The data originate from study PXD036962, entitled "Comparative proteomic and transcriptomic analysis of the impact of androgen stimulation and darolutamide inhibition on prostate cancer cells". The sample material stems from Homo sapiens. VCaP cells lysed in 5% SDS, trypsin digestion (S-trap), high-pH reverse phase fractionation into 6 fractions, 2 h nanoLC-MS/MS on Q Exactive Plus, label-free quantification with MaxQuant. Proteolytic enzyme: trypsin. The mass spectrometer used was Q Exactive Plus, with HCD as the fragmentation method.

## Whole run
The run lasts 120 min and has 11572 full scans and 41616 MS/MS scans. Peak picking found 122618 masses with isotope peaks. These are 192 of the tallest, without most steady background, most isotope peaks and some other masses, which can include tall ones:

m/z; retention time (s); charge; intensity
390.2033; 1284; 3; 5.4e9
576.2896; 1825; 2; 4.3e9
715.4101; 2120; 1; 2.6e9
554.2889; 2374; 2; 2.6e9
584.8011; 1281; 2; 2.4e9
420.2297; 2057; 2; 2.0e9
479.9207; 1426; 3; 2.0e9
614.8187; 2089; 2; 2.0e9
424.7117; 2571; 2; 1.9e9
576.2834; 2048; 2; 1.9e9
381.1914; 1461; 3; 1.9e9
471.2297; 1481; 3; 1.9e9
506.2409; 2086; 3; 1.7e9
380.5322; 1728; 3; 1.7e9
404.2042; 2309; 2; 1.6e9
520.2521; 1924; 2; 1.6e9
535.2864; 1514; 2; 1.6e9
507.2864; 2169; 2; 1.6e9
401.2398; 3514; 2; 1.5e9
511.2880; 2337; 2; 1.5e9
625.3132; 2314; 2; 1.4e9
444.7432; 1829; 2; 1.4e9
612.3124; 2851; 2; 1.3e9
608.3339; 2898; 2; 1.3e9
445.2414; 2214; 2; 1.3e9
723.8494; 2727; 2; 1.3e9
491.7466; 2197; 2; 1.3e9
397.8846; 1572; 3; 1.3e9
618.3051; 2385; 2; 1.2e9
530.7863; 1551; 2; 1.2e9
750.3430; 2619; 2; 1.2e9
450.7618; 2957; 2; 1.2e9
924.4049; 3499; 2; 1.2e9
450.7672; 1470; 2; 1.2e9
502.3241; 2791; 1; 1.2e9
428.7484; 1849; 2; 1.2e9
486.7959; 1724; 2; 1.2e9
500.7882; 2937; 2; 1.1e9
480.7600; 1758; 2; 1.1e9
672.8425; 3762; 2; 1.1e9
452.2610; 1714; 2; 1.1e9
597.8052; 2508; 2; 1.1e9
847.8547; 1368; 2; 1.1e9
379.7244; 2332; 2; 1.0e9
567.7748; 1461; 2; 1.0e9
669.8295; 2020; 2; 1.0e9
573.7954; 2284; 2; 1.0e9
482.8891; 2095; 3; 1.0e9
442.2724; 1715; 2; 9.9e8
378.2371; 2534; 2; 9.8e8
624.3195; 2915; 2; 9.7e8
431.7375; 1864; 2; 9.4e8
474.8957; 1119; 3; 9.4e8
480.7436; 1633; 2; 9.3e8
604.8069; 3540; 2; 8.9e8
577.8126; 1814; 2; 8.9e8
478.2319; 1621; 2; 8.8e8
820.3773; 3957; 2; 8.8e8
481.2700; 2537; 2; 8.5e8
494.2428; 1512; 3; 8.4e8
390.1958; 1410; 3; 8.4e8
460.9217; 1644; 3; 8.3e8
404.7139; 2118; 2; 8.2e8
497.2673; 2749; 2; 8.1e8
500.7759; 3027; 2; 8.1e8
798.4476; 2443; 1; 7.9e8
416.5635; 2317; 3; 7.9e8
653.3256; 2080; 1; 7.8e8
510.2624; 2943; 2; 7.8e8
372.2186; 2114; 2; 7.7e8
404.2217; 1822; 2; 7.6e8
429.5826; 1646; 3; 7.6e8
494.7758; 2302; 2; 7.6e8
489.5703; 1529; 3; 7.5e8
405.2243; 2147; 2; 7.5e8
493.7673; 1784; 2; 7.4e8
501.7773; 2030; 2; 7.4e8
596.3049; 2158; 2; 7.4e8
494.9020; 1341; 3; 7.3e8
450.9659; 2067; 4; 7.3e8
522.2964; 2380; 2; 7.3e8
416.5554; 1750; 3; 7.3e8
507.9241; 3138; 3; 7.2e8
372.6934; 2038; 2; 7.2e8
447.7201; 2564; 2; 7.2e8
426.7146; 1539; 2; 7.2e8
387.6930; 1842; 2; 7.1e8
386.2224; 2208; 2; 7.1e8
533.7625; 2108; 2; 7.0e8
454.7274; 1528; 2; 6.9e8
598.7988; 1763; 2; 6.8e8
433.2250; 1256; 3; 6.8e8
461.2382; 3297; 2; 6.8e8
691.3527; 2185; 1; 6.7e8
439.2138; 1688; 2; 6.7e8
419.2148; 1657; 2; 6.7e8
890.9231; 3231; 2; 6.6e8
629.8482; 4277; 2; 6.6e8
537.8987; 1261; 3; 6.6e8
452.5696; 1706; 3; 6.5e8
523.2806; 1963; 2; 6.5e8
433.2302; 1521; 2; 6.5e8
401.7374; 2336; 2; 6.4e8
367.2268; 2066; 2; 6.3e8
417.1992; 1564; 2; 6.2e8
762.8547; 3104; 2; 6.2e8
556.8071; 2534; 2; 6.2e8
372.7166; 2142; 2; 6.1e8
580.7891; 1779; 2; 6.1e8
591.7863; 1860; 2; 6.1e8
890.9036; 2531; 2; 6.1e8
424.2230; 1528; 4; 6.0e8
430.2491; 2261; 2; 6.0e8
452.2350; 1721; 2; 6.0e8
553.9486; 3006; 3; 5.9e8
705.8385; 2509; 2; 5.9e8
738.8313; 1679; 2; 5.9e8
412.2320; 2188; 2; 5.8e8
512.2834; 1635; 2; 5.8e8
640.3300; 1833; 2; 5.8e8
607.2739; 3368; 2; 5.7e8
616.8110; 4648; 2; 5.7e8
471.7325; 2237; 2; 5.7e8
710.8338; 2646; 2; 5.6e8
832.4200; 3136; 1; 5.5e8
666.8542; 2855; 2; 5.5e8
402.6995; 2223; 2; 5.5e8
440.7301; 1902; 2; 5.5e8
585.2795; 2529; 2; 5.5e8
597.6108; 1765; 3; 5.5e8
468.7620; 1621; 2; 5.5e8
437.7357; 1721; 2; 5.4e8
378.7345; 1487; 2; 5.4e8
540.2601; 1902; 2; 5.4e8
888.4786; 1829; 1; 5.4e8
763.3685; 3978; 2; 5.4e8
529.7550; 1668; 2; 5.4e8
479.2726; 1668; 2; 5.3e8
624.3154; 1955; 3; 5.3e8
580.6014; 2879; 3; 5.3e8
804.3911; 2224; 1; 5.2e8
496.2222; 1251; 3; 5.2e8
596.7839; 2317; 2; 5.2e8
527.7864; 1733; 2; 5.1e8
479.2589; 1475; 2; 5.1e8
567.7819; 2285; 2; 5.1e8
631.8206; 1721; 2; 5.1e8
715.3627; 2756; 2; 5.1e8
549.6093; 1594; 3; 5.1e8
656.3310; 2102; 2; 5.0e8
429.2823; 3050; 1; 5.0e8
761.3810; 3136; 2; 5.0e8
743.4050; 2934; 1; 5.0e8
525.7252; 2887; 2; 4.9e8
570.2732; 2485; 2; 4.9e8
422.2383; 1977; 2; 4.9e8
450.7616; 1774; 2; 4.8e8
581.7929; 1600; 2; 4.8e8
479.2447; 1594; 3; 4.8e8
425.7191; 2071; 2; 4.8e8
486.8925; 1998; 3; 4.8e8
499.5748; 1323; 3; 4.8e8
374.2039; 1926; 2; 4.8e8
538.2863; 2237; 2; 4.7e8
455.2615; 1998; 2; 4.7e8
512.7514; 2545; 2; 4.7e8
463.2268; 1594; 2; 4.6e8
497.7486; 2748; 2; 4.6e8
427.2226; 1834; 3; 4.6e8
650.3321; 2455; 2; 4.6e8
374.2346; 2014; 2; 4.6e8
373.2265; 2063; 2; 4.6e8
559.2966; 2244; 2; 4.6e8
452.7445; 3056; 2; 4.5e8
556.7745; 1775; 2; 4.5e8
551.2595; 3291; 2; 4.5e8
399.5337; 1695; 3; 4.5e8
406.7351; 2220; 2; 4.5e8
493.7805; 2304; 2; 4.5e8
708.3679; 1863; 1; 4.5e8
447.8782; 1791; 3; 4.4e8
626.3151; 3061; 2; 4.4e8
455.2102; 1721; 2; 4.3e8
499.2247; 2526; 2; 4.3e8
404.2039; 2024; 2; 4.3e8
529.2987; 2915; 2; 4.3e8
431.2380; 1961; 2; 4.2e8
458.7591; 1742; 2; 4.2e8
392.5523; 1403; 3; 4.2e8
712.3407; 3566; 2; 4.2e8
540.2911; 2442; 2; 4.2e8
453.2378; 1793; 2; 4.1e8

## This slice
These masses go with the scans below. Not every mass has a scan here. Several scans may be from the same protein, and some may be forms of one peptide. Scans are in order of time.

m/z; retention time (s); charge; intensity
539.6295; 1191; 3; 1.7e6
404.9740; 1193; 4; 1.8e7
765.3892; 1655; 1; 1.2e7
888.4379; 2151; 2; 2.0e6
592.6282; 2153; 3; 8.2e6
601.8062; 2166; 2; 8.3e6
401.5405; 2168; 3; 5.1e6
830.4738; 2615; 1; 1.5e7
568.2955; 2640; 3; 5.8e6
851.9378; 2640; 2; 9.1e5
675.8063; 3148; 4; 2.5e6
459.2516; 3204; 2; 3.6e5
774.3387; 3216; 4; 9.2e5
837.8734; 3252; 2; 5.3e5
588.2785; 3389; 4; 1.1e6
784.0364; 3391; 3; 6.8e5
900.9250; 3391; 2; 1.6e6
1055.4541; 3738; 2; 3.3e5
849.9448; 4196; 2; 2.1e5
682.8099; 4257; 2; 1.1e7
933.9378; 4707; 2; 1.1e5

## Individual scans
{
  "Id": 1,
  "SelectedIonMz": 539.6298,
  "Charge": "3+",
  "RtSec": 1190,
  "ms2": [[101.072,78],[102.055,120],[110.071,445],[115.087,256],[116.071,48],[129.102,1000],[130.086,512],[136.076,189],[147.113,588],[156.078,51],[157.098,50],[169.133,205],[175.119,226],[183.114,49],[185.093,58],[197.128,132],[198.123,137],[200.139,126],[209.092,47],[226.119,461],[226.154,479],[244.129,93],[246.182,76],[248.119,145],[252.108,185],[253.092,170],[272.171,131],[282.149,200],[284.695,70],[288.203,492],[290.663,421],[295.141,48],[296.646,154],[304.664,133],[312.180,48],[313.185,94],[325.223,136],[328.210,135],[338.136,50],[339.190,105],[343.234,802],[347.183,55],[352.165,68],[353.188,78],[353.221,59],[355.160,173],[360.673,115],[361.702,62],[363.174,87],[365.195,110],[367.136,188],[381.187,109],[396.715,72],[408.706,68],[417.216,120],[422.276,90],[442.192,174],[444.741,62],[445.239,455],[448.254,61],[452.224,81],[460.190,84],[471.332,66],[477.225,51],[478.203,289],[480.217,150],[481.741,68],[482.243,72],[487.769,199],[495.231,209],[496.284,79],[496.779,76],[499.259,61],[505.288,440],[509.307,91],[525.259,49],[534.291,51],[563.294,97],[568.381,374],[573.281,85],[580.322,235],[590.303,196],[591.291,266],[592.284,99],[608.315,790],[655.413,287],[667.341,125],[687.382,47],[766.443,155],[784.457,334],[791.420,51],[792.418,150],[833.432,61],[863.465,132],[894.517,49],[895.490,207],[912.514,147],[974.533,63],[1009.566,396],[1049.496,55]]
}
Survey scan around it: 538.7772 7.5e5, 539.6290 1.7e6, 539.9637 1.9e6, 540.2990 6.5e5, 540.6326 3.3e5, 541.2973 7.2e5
Peptide call: KDHNIPQESPKPVK
P(correct): 99%
Protein: Isoform 2 of Myosin-10 (MYH10, P35580-2) (or a close relative)
What each peak is:
101.072,Q immonium
102.055,E immonium
110.071,H immonium
129.102,y1-18
130.086,y1-17
147.113,y1
157.098,int SP-28
169.133,int PV-28
185.093,int SP
197.128,int PV
226.119,b2-18
226.154,int PK
244.129,b2
246.182,y2
248.119,b4^2
252.108,int HN
253.092,int DH
284.695,y5^2
304.664,b5^2
313.185,int SPK
325.223,y3-18
328.210,y6^2
343.234,y3
353.188,b6^2
355.160,int PQE
363.174,b3-18
365.195,int HNI
367.136,int DHN
381.187,b3
408.706,b7-17^2
417.216,b7^2
422.276,int PKPV
442.192,int PQES
448.254,y8-17^2
471.332,y4
477.225,b4-18
478.203,b4-17
480.217,int DHNI
481.741,b8^2
482.243,b8^2 isotope
495.231,b4
496.284,y9-18^2
496.779,y9-17^2
505.288,y9^2
525.259,b9^2
568.381,y5
580.322,a5
590.303,b5-18
591.291,b5-17
608.315,b5
655.413,y6
667.341,int PQESPK
687.382,y12^2
766.443,y7-18
784.457,y7
833.432,b7
895.490,y8-17
912.514,y8
1009.566,y9
1049.496,b9

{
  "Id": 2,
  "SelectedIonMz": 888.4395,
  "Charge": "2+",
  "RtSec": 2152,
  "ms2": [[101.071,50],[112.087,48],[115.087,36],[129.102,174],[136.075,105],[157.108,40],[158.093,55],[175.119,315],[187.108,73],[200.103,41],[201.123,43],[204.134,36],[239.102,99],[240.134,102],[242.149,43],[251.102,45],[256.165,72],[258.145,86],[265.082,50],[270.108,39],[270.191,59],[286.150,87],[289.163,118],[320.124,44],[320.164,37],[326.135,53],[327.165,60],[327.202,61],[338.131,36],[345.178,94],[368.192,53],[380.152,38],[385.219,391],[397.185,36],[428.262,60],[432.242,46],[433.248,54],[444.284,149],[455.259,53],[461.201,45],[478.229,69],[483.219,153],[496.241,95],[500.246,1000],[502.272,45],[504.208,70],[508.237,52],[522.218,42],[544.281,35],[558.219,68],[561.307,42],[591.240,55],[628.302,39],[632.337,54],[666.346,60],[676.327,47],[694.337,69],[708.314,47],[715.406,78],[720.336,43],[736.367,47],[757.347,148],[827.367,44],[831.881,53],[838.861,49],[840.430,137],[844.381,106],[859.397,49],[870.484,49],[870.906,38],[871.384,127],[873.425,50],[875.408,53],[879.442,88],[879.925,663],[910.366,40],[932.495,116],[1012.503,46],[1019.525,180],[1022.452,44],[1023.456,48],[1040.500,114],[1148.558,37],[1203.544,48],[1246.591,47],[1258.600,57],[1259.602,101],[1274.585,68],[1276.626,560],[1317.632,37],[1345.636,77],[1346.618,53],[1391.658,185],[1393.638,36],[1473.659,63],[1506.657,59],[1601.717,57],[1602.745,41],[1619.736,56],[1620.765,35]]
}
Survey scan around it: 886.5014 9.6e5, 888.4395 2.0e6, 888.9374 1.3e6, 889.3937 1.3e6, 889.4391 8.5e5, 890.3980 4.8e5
Peptide call: RLDDQESPVYAAQQR
P(correct): 99%
Protein: Paired amphipathic helix protein Sin3a (SIN3A, Q96ST3)
What each peak is:
101.071,Q immonium
112.087,R-17 immonium
136.075,Y immonium
157.108,y1-18
158.093,y1-17
175.119,y1
200.103,int AQ
270.191,b2
286.150,y2-17
368.192,b3-17
385.219,b3
483.219,b4-17
500.246,b4
502.272,y4
628.302,b5
736.367,y6
757.347,b6
844.381,b7
879.442,precursor-18^2
879.925,precursor-17^2
932.495,y8
1012.503,a9
1019.525,y9
1023.456,b9-17
1040.500,b9
1148.558,y10
1203.544,b10
1258.600,y11-18
1259.602,y11-17
1274.585,b11
1276.626,y11
1317.632,a12
1345.636,b12
1391.658,y12
1506.657,y13
1602.745,y14-17

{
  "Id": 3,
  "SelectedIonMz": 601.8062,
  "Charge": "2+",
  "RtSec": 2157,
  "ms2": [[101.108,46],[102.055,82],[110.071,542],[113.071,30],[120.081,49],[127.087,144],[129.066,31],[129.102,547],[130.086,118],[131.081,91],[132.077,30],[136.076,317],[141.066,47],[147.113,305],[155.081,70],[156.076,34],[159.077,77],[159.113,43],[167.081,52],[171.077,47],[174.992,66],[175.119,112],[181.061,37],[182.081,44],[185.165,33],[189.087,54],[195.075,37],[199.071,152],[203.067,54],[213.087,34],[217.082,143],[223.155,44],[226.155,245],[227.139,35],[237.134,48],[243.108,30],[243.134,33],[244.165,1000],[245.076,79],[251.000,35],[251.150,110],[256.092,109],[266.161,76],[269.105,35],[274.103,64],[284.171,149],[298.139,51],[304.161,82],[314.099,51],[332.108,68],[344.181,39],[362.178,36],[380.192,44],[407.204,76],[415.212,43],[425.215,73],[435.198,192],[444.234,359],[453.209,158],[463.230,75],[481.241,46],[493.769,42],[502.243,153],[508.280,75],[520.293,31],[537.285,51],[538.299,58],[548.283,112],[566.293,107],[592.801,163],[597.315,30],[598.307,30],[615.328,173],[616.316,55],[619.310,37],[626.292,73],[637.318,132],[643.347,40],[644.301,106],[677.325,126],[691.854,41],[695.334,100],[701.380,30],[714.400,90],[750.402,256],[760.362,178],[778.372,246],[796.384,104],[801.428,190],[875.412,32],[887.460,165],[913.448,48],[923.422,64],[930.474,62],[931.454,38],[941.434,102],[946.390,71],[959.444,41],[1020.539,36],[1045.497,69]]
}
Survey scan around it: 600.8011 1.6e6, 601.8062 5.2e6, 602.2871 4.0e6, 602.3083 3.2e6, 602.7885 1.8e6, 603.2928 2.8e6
Peptide call: ESVHLETYPK
P(correct): 99%
Protein: Paired amphipathic helix protein Sin3a (SIN3A, Q96ST3)
What each peak is:
101.108,K immonium
102.055,a1
110.071,H immonium
129.102,y1-18
130.086,y1-17
136.076,Y immonium
147.113,y1
189.087,a2
199.071,b2-18
217.082,b2
223.155,int HL-28
226.155,y2-18
227.139,y2-17
237.134,int VH
243.134,int LE
244.165,y2
251.150,int HL
298.139,b3-18
344.181,int LET
380.192,int HLE
425.215,a4
435.198,b4-18
444.234,y7^2
453.209,b4
481.241,int HLET
493.769,y8^2
508.280,y4
537.285,y9^2
538.299,a5
548.283,b5-18
566.293,b5
592.801,precursor-18^2
619.310,y5-18
637.318,y5
677.325,b6-18
695.334,b6
750.402,y6
778.372,b7-18
796.384,b7
887.460,y7
931.454,a8
941.434,b8-18
959.444,b8
Likely also present: ASDESVLSMHK [z=2] - b2 159.077, b3 274.103, y2 284.171, y3 415.212, y4 502.243, y5 615.328, y6 714.400, y7 801.428, y8 930.474, y9 1045.497

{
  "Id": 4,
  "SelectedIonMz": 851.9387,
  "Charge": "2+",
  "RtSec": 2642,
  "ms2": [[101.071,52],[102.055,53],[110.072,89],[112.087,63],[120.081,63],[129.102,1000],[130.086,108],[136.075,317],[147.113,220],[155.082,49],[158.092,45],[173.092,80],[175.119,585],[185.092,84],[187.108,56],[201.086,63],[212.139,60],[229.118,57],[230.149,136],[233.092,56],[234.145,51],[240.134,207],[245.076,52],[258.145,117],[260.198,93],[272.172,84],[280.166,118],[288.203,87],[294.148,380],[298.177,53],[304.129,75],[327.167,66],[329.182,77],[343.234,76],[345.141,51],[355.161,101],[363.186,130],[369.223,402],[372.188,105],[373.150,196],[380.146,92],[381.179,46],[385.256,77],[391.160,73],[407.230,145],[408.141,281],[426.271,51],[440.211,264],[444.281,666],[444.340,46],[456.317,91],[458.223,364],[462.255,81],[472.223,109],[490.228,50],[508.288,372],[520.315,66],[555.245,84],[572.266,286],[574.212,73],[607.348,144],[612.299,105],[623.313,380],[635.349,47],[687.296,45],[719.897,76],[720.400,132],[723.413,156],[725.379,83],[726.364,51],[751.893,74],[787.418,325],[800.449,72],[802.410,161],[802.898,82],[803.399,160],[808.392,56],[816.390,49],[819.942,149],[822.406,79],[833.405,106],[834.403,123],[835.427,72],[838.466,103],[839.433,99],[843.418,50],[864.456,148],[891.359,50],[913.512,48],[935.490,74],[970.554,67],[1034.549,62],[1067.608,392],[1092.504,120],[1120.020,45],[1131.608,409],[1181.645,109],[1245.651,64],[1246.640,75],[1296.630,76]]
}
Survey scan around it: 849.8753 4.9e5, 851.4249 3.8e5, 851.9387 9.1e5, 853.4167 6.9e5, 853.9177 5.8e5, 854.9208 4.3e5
Peptide call: AEKENPGLTQDIIM[Oxidation]K
P(correct): 99%
Protein: Programmed cell death protein 10 (PDCD10, Q9BUL8)
What each peak is:
101.071,Q immonium
102.055,E immonium
129.102,y1-18
130.086,y1-17
147.113,y1
173.092,a2
201.086,b2
230.149,y2-64
294.148,y2
329.182,b3
343.234,y3-64
345.141,int TQD
355.161,b7-17^2
372.188,int KEN
407.230,y3
440.211,b4-18
456.317,y4-64
458.223,b4
520.315,y4
555.245,b5-17
572.266,b5
612.299,int PGLTQD
635.349,y5
719.897,y13-64^2
720.400,y13-64^2 isotope
751.893,y13^2
800.449,y7-64
819.942,precursor-64^2
822.406,b8-17
839.433,b8
843.418,precursor-17^2
864.456,y7
970.554,y9-64
1034.549,y9
1067.608,y10-64
1131.608,y10
1181.645,y11-64
1245.651,y11
1296.630,b12

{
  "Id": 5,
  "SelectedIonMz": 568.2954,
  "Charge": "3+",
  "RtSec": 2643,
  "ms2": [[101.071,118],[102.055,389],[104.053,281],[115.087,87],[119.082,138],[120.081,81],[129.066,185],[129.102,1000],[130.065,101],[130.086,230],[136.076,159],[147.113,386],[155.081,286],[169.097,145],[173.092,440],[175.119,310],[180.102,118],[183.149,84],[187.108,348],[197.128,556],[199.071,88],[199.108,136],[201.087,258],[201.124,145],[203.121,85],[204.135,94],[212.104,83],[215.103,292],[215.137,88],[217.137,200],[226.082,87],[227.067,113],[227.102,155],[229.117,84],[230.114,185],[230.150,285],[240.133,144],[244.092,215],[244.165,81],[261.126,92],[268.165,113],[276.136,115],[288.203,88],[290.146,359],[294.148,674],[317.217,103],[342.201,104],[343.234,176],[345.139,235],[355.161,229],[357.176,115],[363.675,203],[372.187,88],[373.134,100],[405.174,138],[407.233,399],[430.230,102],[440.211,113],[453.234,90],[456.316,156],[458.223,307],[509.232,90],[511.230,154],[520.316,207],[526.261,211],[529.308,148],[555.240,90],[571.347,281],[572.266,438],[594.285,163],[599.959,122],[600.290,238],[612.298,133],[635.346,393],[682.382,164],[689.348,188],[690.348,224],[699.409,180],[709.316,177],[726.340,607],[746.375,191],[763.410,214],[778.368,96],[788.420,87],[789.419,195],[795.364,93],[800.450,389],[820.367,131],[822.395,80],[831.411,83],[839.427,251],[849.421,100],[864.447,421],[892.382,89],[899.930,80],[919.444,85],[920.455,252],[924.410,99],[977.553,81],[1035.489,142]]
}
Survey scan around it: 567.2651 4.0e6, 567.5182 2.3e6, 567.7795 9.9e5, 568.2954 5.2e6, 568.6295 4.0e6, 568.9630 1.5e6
The same neutral mass as scan 4, at another charge and at about the same time. The peaks in common include scan 4's b5, b8, y1, y2, y3, y4, y5 and y7.
Peptide call: AEKENPGLTQDIIM[Oxidation]K
P(correct): 99%
Protein: Programmed cell death protein 10 (PDCD10, Q9BUL8)
What each peak is:
101.071,Q immonium
102.055,E immonium
104.053,M immonium
129.102,y1-18
130.086,y1-17
147.113,y1
173.092,a2
201.087,b2
230.150,y2-64
268.165,int PGL
276.136,y2-18
294.148,y2
342.201,int DII
343.234,y3-64
345.139,int TQD
355.161,b7-17^2
357.176,int QDI
363.675,b7^2
372.187,int KEN
407.233,y3
430.230,a4
440.211,b4-18
456.316,y4-64
458.223,b4
520.316,y4
526.261,b10-17^2
555.240,b5-17
571.347,y5-64
572.266,b5
612.298,int PGLTQD
635.346,y5
709.316,b7-17
726.340,b7
746.375,y6-17
800.450,y7-64
822.395,b8-17
839.427,b8
864.447,y7

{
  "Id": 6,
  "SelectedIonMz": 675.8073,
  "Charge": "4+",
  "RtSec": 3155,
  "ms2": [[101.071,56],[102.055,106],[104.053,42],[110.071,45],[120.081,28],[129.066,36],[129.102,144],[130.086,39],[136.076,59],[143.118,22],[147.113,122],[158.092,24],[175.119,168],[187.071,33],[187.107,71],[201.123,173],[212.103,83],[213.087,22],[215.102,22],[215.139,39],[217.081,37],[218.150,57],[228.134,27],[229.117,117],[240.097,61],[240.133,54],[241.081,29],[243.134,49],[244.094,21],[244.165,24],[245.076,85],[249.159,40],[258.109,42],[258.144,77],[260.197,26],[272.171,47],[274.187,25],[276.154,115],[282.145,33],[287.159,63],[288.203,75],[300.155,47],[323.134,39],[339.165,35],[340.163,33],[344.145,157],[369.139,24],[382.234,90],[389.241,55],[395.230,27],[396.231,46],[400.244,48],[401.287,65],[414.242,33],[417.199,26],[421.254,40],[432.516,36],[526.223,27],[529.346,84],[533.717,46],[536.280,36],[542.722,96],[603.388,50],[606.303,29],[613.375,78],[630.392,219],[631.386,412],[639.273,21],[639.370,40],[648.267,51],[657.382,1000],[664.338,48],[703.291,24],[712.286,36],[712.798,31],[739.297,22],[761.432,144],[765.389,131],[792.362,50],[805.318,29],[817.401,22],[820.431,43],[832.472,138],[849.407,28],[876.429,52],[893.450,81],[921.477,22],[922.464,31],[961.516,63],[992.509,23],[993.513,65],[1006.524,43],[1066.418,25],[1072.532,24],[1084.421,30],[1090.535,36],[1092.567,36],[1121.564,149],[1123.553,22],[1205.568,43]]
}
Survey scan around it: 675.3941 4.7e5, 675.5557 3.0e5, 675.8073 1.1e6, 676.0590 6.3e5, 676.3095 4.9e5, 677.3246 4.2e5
Peptide call: EKDSPHM[Oxidation]QDPNQADEEAMTQIIR at M+1
P(correct): 98%
Protein: Nuclear transcription factor Y subunit alpha (NFYA, P23511)
What each peak is:
101.071,Q immonium
102.055,a1
104.053,M immonium
110.071,H immonium
158.092,y1-17
175.119,y1
240.133,b2-18
258.144,b2
288.203,y2
340.163,int PNQ
401.287,y3
432.516,b11^3
526.223,int PNQAD
529.346,y4
533.717,b9-18^2
542.722,b9^2
613.375,y5-17
630.392,y5
639.273,b11-18^2
648.267,b11^2
703.291,b12-18^2
712.286,b12^2
739.297,b13-17^2
761.432,y6
805.318,b14^2
832.472,y7
961.516,y8
1066.418,b9-18
1072.532,y9-18
1084.421,b9
1090.535,y9
1205.568,y10

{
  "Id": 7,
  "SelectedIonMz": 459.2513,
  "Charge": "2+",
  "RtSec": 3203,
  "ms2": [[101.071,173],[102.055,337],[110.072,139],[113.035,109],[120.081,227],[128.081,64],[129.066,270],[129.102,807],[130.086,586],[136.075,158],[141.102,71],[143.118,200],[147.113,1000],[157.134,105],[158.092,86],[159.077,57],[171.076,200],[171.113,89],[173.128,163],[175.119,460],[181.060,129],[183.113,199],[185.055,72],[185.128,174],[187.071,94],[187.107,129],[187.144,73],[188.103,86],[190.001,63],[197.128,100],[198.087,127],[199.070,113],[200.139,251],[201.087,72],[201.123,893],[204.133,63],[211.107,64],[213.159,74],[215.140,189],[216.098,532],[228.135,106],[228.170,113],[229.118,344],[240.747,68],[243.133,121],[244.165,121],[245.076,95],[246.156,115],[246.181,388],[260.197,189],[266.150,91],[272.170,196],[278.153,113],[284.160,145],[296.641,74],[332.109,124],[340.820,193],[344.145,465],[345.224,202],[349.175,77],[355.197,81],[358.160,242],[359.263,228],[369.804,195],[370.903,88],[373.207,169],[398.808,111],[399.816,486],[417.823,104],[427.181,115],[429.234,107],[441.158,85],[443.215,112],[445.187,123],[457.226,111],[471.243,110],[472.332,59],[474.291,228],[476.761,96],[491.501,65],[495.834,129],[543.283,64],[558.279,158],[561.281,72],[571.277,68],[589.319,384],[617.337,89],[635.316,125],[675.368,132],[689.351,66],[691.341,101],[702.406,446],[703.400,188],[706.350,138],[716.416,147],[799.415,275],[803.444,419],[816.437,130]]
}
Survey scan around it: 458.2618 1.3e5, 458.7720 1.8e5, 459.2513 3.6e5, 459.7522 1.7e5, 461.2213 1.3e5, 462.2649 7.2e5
Peptide call: TNLDDLVK
P(correct): 99%
Protein: Exophilin-5 (EXPH5, Q8NEV8)
What each peak is:
129.102,y1-18
130.086,y1-17
147.113,y1
188.103,a2
198.087,b2-18
199.070,b2-17
216.098,b2
228.170,y2-18
246.181,y2
344.145,int LDD
359.263,y3
427.181,b4-17
443.215,int DDLV
457.226,int LDDL
474.291,y4
589.319,y5
702.406,y6
799.415,y7-17
816.437,y7

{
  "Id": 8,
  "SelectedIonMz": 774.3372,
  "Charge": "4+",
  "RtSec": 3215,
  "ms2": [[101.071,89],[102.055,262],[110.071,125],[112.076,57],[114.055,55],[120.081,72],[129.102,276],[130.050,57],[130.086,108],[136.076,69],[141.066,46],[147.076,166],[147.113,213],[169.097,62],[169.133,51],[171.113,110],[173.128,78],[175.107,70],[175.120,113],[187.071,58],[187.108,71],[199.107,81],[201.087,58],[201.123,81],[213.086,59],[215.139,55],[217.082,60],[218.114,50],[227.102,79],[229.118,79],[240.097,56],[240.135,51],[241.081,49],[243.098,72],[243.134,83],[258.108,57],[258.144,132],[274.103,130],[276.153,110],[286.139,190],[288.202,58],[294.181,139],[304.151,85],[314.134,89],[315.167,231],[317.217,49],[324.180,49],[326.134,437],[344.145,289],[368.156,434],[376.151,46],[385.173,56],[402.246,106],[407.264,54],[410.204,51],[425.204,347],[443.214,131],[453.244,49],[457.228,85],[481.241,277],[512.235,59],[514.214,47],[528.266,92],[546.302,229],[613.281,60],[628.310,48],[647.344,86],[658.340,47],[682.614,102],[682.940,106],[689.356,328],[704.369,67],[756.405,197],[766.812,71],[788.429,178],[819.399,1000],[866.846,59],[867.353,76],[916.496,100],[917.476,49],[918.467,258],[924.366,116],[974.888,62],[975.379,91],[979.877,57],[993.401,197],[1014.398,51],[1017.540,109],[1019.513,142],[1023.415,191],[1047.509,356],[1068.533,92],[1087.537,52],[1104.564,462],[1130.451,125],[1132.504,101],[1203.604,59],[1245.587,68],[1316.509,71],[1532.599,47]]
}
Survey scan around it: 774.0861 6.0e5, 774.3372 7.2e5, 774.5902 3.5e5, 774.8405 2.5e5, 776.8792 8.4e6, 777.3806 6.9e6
Peptide call: REFITGDVEPTDAESEWHSENEEEEK at M+2
P(correct): 99%
Protein: Nucleosome assembly protein 1-like 4 (NAP1L4, Q99733)
What each peak is:
102.055,E immonium
110.071,H immonium
120.081,F immonium
129.102,y1-18
130.086,y1-17
147.113,y1
258.144,y2-18
274.103,int TGD
276.153,y2
314.134,int PTD
324.180,b5^2
326.134,int DVE-18
344.145,int DVE
385.173,int PTDA
410.204,b7^2
514.214,int PTDAE
546.302,b4
647.344,b5
682.614,y17^3
704.369,b6
766.812,y12^2
819.399,b7
866.846,y14^2
867.353,y14^2 isotope
918.467,b8
924.366,y15^2
974.888,y16^2
975.379,y8-18
993.401,y8
1014.398,y17-18^2
1019.513,a9
1023.415,y17^2
1047.509,b9
1130.451,y9
1245.587,b11
1532.599,y12

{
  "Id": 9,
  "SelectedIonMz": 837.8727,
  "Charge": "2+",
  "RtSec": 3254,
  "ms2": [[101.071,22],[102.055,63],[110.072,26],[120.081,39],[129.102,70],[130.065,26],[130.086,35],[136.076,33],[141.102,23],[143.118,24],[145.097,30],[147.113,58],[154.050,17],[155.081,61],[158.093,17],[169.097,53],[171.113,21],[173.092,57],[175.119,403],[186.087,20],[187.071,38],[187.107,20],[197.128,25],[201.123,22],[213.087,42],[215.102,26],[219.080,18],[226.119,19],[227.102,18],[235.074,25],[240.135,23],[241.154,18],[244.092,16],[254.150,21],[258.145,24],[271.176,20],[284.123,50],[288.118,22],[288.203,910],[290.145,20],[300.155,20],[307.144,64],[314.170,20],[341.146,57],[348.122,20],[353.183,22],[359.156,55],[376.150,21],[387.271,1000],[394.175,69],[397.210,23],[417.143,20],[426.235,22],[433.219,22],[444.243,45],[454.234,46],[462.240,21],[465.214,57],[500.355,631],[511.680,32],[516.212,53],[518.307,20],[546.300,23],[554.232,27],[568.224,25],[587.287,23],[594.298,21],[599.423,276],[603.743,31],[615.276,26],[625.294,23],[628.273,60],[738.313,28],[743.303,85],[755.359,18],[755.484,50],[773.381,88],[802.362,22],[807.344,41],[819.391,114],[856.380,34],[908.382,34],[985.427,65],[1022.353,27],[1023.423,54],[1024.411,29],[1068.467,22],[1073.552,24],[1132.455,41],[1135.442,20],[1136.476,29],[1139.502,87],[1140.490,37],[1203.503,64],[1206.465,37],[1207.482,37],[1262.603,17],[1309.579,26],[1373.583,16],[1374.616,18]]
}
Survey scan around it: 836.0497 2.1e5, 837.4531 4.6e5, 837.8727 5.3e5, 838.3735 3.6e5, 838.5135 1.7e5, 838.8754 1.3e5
Peptide call: ATEGIAM[Oxidation]EIDYASC[Carbamidomethyl]K
P(correct): 99%
Protein: Paired amphipathic helix protein Sin3a (SIN3A, Q96ST3)
What each peak is:
102.055,E immonium
129.102,y1-18
130.086,y1-17
136.076,Y immonium
145.097,a2
147.113,y1
155.081,b2-18
173.092,b2
284.123,b3-18
307.144,y2
341.146,b4-18
359.156,b4
394.175,y3
454.234,b5-18
465.214,y4
628.273,y5
743.303,y6
755.359,b8-64
802.362,y14^2
856.380,y7
985.427,y8
1068.467,y9-64
1132.455,y9
1139.502,y10-64
1203.503,y10

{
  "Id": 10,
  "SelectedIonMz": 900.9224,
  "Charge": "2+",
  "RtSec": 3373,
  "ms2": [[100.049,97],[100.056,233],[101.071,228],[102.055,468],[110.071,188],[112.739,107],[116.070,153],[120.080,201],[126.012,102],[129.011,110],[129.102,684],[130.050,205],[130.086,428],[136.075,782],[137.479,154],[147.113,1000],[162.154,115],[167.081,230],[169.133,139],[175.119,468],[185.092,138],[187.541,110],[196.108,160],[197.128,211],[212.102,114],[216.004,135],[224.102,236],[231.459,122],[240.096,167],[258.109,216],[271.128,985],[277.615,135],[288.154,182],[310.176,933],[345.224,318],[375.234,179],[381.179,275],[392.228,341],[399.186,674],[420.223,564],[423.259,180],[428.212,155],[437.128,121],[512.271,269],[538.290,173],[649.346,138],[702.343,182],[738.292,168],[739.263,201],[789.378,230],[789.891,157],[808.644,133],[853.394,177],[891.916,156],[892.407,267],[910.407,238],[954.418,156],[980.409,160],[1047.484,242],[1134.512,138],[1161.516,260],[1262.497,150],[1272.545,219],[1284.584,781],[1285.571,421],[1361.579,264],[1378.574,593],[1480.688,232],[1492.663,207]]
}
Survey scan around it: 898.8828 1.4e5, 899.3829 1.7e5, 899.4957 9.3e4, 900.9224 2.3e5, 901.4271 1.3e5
Peptide call: [Formyl]-IEQLQNHENEDIYK
P(correct): 90%
Protein: Importin subunit alpha-3 (KPNA4, O00629)
What each peak is:
101.071,Q immonium
102.055,E immonium
110.071,H immonium
129.102,y1-18
130.086,y1-17
136.075,Y immonium
147.113,y1
240.096,int EQ-18
258.109,int EQ
271.128,b2
310.176,y2
381.179,b3-18
399.186,b3
423.259,y3
512.271,b4
538.290,y4
891.916,precursor-18^2
892.407,precursor-17^2
910.407,y7
1047.484,y8
1134.512,b9
1161.516,y9
1272.545,y10-17
1378.574,b11

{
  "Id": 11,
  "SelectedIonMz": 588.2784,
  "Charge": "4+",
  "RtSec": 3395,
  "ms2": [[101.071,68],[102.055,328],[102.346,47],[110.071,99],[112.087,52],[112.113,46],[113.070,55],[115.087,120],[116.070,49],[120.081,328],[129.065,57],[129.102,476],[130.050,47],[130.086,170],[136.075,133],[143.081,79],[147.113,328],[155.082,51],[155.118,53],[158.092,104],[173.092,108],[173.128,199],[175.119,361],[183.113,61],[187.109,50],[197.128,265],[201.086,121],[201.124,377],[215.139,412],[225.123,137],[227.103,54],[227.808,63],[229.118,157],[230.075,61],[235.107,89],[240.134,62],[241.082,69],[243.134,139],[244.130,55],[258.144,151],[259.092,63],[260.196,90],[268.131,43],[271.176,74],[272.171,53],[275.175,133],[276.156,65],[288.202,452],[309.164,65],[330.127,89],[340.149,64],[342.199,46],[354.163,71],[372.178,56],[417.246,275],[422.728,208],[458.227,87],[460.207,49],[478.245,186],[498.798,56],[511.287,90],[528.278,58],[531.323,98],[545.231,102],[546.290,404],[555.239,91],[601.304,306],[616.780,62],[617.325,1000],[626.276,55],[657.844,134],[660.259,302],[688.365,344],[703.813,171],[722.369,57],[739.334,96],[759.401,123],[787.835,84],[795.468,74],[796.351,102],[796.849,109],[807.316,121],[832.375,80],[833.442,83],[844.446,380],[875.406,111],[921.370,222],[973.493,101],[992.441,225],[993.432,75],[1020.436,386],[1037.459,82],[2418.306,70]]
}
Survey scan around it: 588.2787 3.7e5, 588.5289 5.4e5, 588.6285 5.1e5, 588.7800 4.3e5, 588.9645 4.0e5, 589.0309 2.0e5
Peptide call: GRDSEDFNVKEEANAAAEEIR
P(correct): 99%
Protein: tRNA pseudouridine(38/39) synthase (PUS3, Q9BZE2)
What each peak is:
102.055,E immonium
112.087,R-17 immonium
120.081,F immonium
158.092,y1-17
175.119,y1
271.176,y2-17
288.202,y2
309.164,y5^2
330.127,int EEA
354.163,int EEI-18
372.178,int EEI
417.246,y3
458.227,int KEEA
528.278,y4-18
545.231,b5
546.290,y4
617.325,y5
660.259,b6
688.365,y6
703.813,b12^2
739.334,b13^2
759.401,y7
787.835,b14-17^2
796.351,b14^2
796.849,b14^2 isotope
921.370,b8
992.441,a9
1020.436,b9

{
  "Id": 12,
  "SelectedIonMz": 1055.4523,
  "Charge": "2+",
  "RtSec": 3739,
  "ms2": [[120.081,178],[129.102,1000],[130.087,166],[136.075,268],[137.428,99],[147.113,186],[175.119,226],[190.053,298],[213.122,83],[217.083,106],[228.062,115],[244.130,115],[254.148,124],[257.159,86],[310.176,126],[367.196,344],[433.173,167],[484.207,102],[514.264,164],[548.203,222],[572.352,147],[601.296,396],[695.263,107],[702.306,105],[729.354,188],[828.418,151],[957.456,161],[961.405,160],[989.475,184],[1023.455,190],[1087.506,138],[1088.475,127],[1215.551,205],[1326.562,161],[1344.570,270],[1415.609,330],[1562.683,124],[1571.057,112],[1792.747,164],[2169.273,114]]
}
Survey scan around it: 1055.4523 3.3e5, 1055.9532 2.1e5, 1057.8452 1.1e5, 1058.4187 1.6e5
Peptide call: [Acetyl]-M[Oxidation]KDDFAEEEEVQSFGYK
P(correct): 99%
Protein: Collectin-12 (COLEC12, Q5KU26)
What each peak is:
120.081,F immonium
129.102,y1-18
130.087,y1-17
136.075,Y immonium
147.113,y1
190.053,b1
244.130,int KD
254.148,b2-64
310.176,y2
367.196,y3
433.173,b3
514.264,y4
548.203,b4
601.296,y5
695.263,b5
702.306,b6-64
729.354,y6
828.418,y7
957.456,y8
1023.455,precursor-64^2
1215.551,y10
1326.562,y11-18
1344.570,y11
1415.609,y12
1562.683,y13
1792.747,y15

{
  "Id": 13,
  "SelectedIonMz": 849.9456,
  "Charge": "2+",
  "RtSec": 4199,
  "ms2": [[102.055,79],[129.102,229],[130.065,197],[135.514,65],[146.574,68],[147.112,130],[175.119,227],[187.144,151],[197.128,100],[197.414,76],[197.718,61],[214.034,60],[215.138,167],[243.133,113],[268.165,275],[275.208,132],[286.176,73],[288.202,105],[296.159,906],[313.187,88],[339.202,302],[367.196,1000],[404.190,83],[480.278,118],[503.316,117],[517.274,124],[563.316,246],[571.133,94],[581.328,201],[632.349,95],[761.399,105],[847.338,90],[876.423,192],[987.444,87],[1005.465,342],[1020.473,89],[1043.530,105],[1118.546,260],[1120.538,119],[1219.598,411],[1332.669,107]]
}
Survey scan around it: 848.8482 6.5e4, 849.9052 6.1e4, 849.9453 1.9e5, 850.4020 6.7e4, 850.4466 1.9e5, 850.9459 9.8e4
Peptide call: [Gln->pyro-Glu]-QLAALTLEDEEEVKK
P(correct): 99%
Protein: 1-phosphatidylinositol 4,5-bisphosphate phosphodiesterase beta-1 (PLCB1, Q9NQ66)
What each peak is:
102.055,E immonium
129.102,y1-18
147.112,y1
187.144,int LT-28
197.128,a2
215.138,int LT
243.133,int LE
268.165,a3
275.208,y2
286.176,int ALT
296.159,b3
339.202,a4
367.196,b4
480.278,b5
503.316,y4
563.316,b6-18
581.328,b6
632.349,y5
761.399,y6
876.423,y7
987.444,y8-18
1005.465,y8
1118.546,y9
1219.598,y10
1332.669,y11

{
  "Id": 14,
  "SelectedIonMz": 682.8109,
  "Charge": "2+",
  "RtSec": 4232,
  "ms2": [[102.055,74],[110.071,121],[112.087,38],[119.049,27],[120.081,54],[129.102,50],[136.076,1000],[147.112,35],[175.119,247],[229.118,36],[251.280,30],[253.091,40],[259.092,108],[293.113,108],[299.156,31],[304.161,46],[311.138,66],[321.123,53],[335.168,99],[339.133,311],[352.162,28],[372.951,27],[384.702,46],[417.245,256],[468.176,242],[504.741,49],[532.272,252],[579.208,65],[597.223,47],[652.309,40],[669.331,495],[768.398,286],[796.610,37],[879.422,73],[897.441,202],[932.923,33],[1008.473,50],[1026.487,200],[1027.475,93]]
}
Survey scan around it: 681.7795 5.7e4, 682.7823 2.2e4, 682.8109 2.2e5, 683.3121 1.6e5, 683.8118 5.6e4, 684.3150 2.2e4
Peptide call: [Formyl]-FYEEVHDLER
P(correct): 85%
Protein: Nucleosome assembly protein 1-like 4 (NAP1L4, Q99733) (or a close relative)
What each peak is:
102.055,E immonium
110.071,H immonium
112.087,R-17 immonium
120.081,F immonium
136.076,Y immonium
175.119,y1
229.118,int EV
253.091,int HD
259.092,int EE
293.113,int YE
304.161,y2
311.138,a2
321.123,b2-18
335.168,y5^2
339.133,b2
352.162,int VHD
384.702,y6^2
417.245,y3
468.176,b3
504.741,y8-18^2
532.272,y4
579.208,b4-18
597.223,b4
652.309,y5-17
669.331,y5
768.398,y6
897.441,y7
1008.473,y8-18
1026.487,y8

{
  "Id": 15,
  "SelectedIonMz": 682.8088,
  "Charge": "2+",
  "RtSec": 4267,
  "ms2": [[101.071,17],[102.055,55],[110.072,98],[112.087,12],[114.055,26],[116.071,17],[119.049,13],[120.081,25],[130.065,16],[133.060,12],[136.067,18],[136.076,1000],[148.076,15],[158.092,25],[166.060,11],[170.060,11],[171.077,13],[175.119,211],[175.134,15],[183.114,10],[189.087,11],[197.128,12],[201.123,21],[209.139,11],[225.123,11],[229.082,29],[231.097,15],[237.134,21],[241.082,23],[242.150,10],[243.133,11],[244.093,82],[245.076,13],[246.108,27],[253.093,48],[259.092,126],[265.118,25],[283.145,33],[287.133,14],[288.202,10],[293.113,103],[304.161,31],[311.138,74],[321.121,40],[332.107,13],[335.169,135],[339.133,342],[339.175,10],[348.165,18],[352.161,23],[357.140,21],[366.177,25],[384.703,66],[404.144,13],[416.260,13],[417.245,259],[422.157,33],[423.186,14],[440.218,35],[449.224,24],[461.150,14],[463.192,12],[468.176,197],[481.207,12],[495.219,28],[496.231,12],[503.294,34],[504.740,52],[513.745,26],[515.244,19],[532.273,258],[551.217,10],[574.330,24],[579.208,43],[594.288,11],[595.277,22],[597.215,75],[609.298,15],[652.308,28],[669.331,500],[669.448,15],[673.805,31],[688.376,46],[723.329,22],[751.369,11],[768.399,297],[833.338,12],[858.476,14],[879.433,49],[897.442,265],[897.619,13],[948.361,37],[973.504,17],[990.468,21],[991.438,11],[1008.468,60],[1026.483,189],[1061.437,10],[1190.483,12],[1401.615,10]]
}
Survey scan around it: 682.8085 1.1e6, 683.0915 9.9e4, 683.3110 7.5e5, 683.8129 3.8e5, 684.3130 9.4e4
The same precursor as scan 14. Recurring here: scan 14's y3, y4, y5, y5^2, y6, y6^2, y7 and y8.
Peptide call: [Formyl]-FYEEVHDLER
P(correct): 85%
Protein: Nucleosome assembly protein 1-like 4 (NAP1L4, Q99733) (or a close relative)
What each peak is:
102.055,E immonium
110.072,H immonium
112.087,R-17 immonium
120.081,F immonium
136.076,Y immonium
148.076,a1
158.092,y1-17
175.119,y1
209.139,int VH-28
225.123,int LE-18
231.097,int EE-28
237.134,int VH
241.082,int EE-18
243.133,int LE
253.093,int HD
259.092,int EE
265.118,int YE-28
287.133,y2-17
293.113,int YE
304.161,y2
311.138,a2
321.121,b2-18
335.169,y5^2
339.133,b2
348.165,int EVH-18
352.161,int VHD
366.177,int EVH
384.703,y6^2
404.144,int YEE-18
417.245,y3
422.157,int YEE
440.218,y7-18^2
449.224,y7^2
468.176,b3
481.207,int EVHD
495.219,int EEVH
504.740,y8-18^2
513.745,y8^2
515.244,y4-17
532.273,y4
579.208,b4-18
595.277,y9^2
597.215,b4
652.308,y5-17
669.331,y5
673.805,precursor-18^2
751.369,y6-17
768.399,y6
833.338,b6
879.433,y7-18
897.442,y7
1008.468,y8-18
1026.483,y8

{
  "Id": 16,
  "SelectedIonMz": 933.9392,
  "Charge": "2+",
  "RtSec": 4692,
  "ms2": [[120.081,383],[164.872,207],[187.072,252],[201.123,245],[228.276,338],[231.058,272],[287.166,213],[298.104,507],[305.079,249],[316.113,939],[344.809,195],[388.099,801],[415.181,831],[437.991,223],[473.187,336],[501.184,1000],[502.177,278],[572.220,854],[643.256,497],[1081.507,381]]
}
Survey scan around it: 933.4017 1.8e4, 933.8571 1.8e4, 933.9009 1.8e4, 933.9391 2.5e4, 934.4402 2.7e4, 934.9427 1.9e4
Peptide call: [Formyl]-ASEVEEILDGNDEKYK
P(correct): 35%
Protein: SWI/SNF-related matrix-associated actin-dependent regulator of chromatin subfamily B member 1 (SMARCB1, Q12824), if the peptide is right
What each peak is:
187.072,b2
298.104,b3-18
316.113,b3
415.181,b4
1081.507,y9

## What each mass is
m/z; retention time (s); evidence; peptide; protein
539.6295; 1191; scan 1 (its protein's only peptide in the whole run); KDHNIPQESPKPVK; MYH10 (or a close relative) (rests on one peptide)
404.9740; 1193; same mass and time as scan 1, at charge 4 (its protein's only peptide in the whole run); KDHNIPQESPKPVK; MYH10 (or a close relative) (rests on one peptide)
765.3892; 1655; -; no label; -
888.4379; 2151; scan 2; RLDDQESPVYAAQQR; SIN3A
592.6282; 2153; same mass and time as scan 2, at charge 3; RLDDQESPVYAAQQR; SIN3A
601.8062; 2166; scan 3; ESVHLETYPK; SIN3A
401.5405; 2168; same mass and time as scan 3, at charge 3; ESVHLETYPK; SIN3A
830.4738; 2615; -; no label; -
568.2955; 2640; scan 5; AEKENPGLTQDIIM[Oxidation]K; PDCD10
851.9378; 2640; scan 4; AEKENPGLTQDIIM[Oxidation]K; PDCD10
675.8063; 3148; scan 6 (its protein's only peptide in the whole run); EKDSPHM[Oxidation]QDPNQADEEAMTQIIR at M+1; NFYA (rests on one peptide)
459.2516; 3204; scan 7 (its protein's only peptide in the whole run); TNLDDLVK; EXPH5 (rests on one peptide)
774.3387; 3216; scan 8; REFITGDVEPTDAESEWHSENEEEEK at M+2; NAP1L4
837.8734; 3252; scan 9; ATEGIAM[Oxidation]EIDYASC[Carbamidomethyl]K; SIN3A
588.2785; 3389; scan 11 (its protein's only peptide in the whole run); GRDSEDFNVKEEANAAAEEIR; PUS3 (rests on one peptide)
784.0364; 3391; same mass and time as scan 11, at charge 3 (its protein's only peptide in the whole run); GRDSEDFNVKEEANAAAEEIR; PUS3 (rests on one peptide)
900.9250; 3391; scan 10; [Formyl]-IEQLQNHENEDIYK; KPNA4
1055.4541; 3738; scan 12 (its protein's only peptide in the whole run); [Acetyl]-M[Oxidation]KDDFAEEEEVQSFGYK; COLEC12 (rests on one peptide)
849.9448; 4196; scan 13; [Gln->pyro-Glu]-QLAALTLEDEEEVKK; PLCB1
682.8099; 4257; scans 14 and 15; [Formyl]-FYEEVHDLER; NAP1L4 (or a close relative)
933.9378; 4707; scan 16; [Formyl]-ASEVEEILDGNDEKYK (only a guess); SMARCB1, if the peptide is right

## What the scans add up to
- Scans 2, 3 and 9: 3 peptides of Paired amphipathic helix protein Sin3a (SIN3A, Q96ST3). These scans cover residues 4-18, 526-535 and 538-552 of its 1273 residues.
- Scans 8, 14 and 15: 2 peptides of Nucleosome assembly protein 1-like 4 (NAP1L4, Q99733). These scans cover residues 84-93 and 107-132 of its 375 residues. 1 of the peptides could also come from a close relative.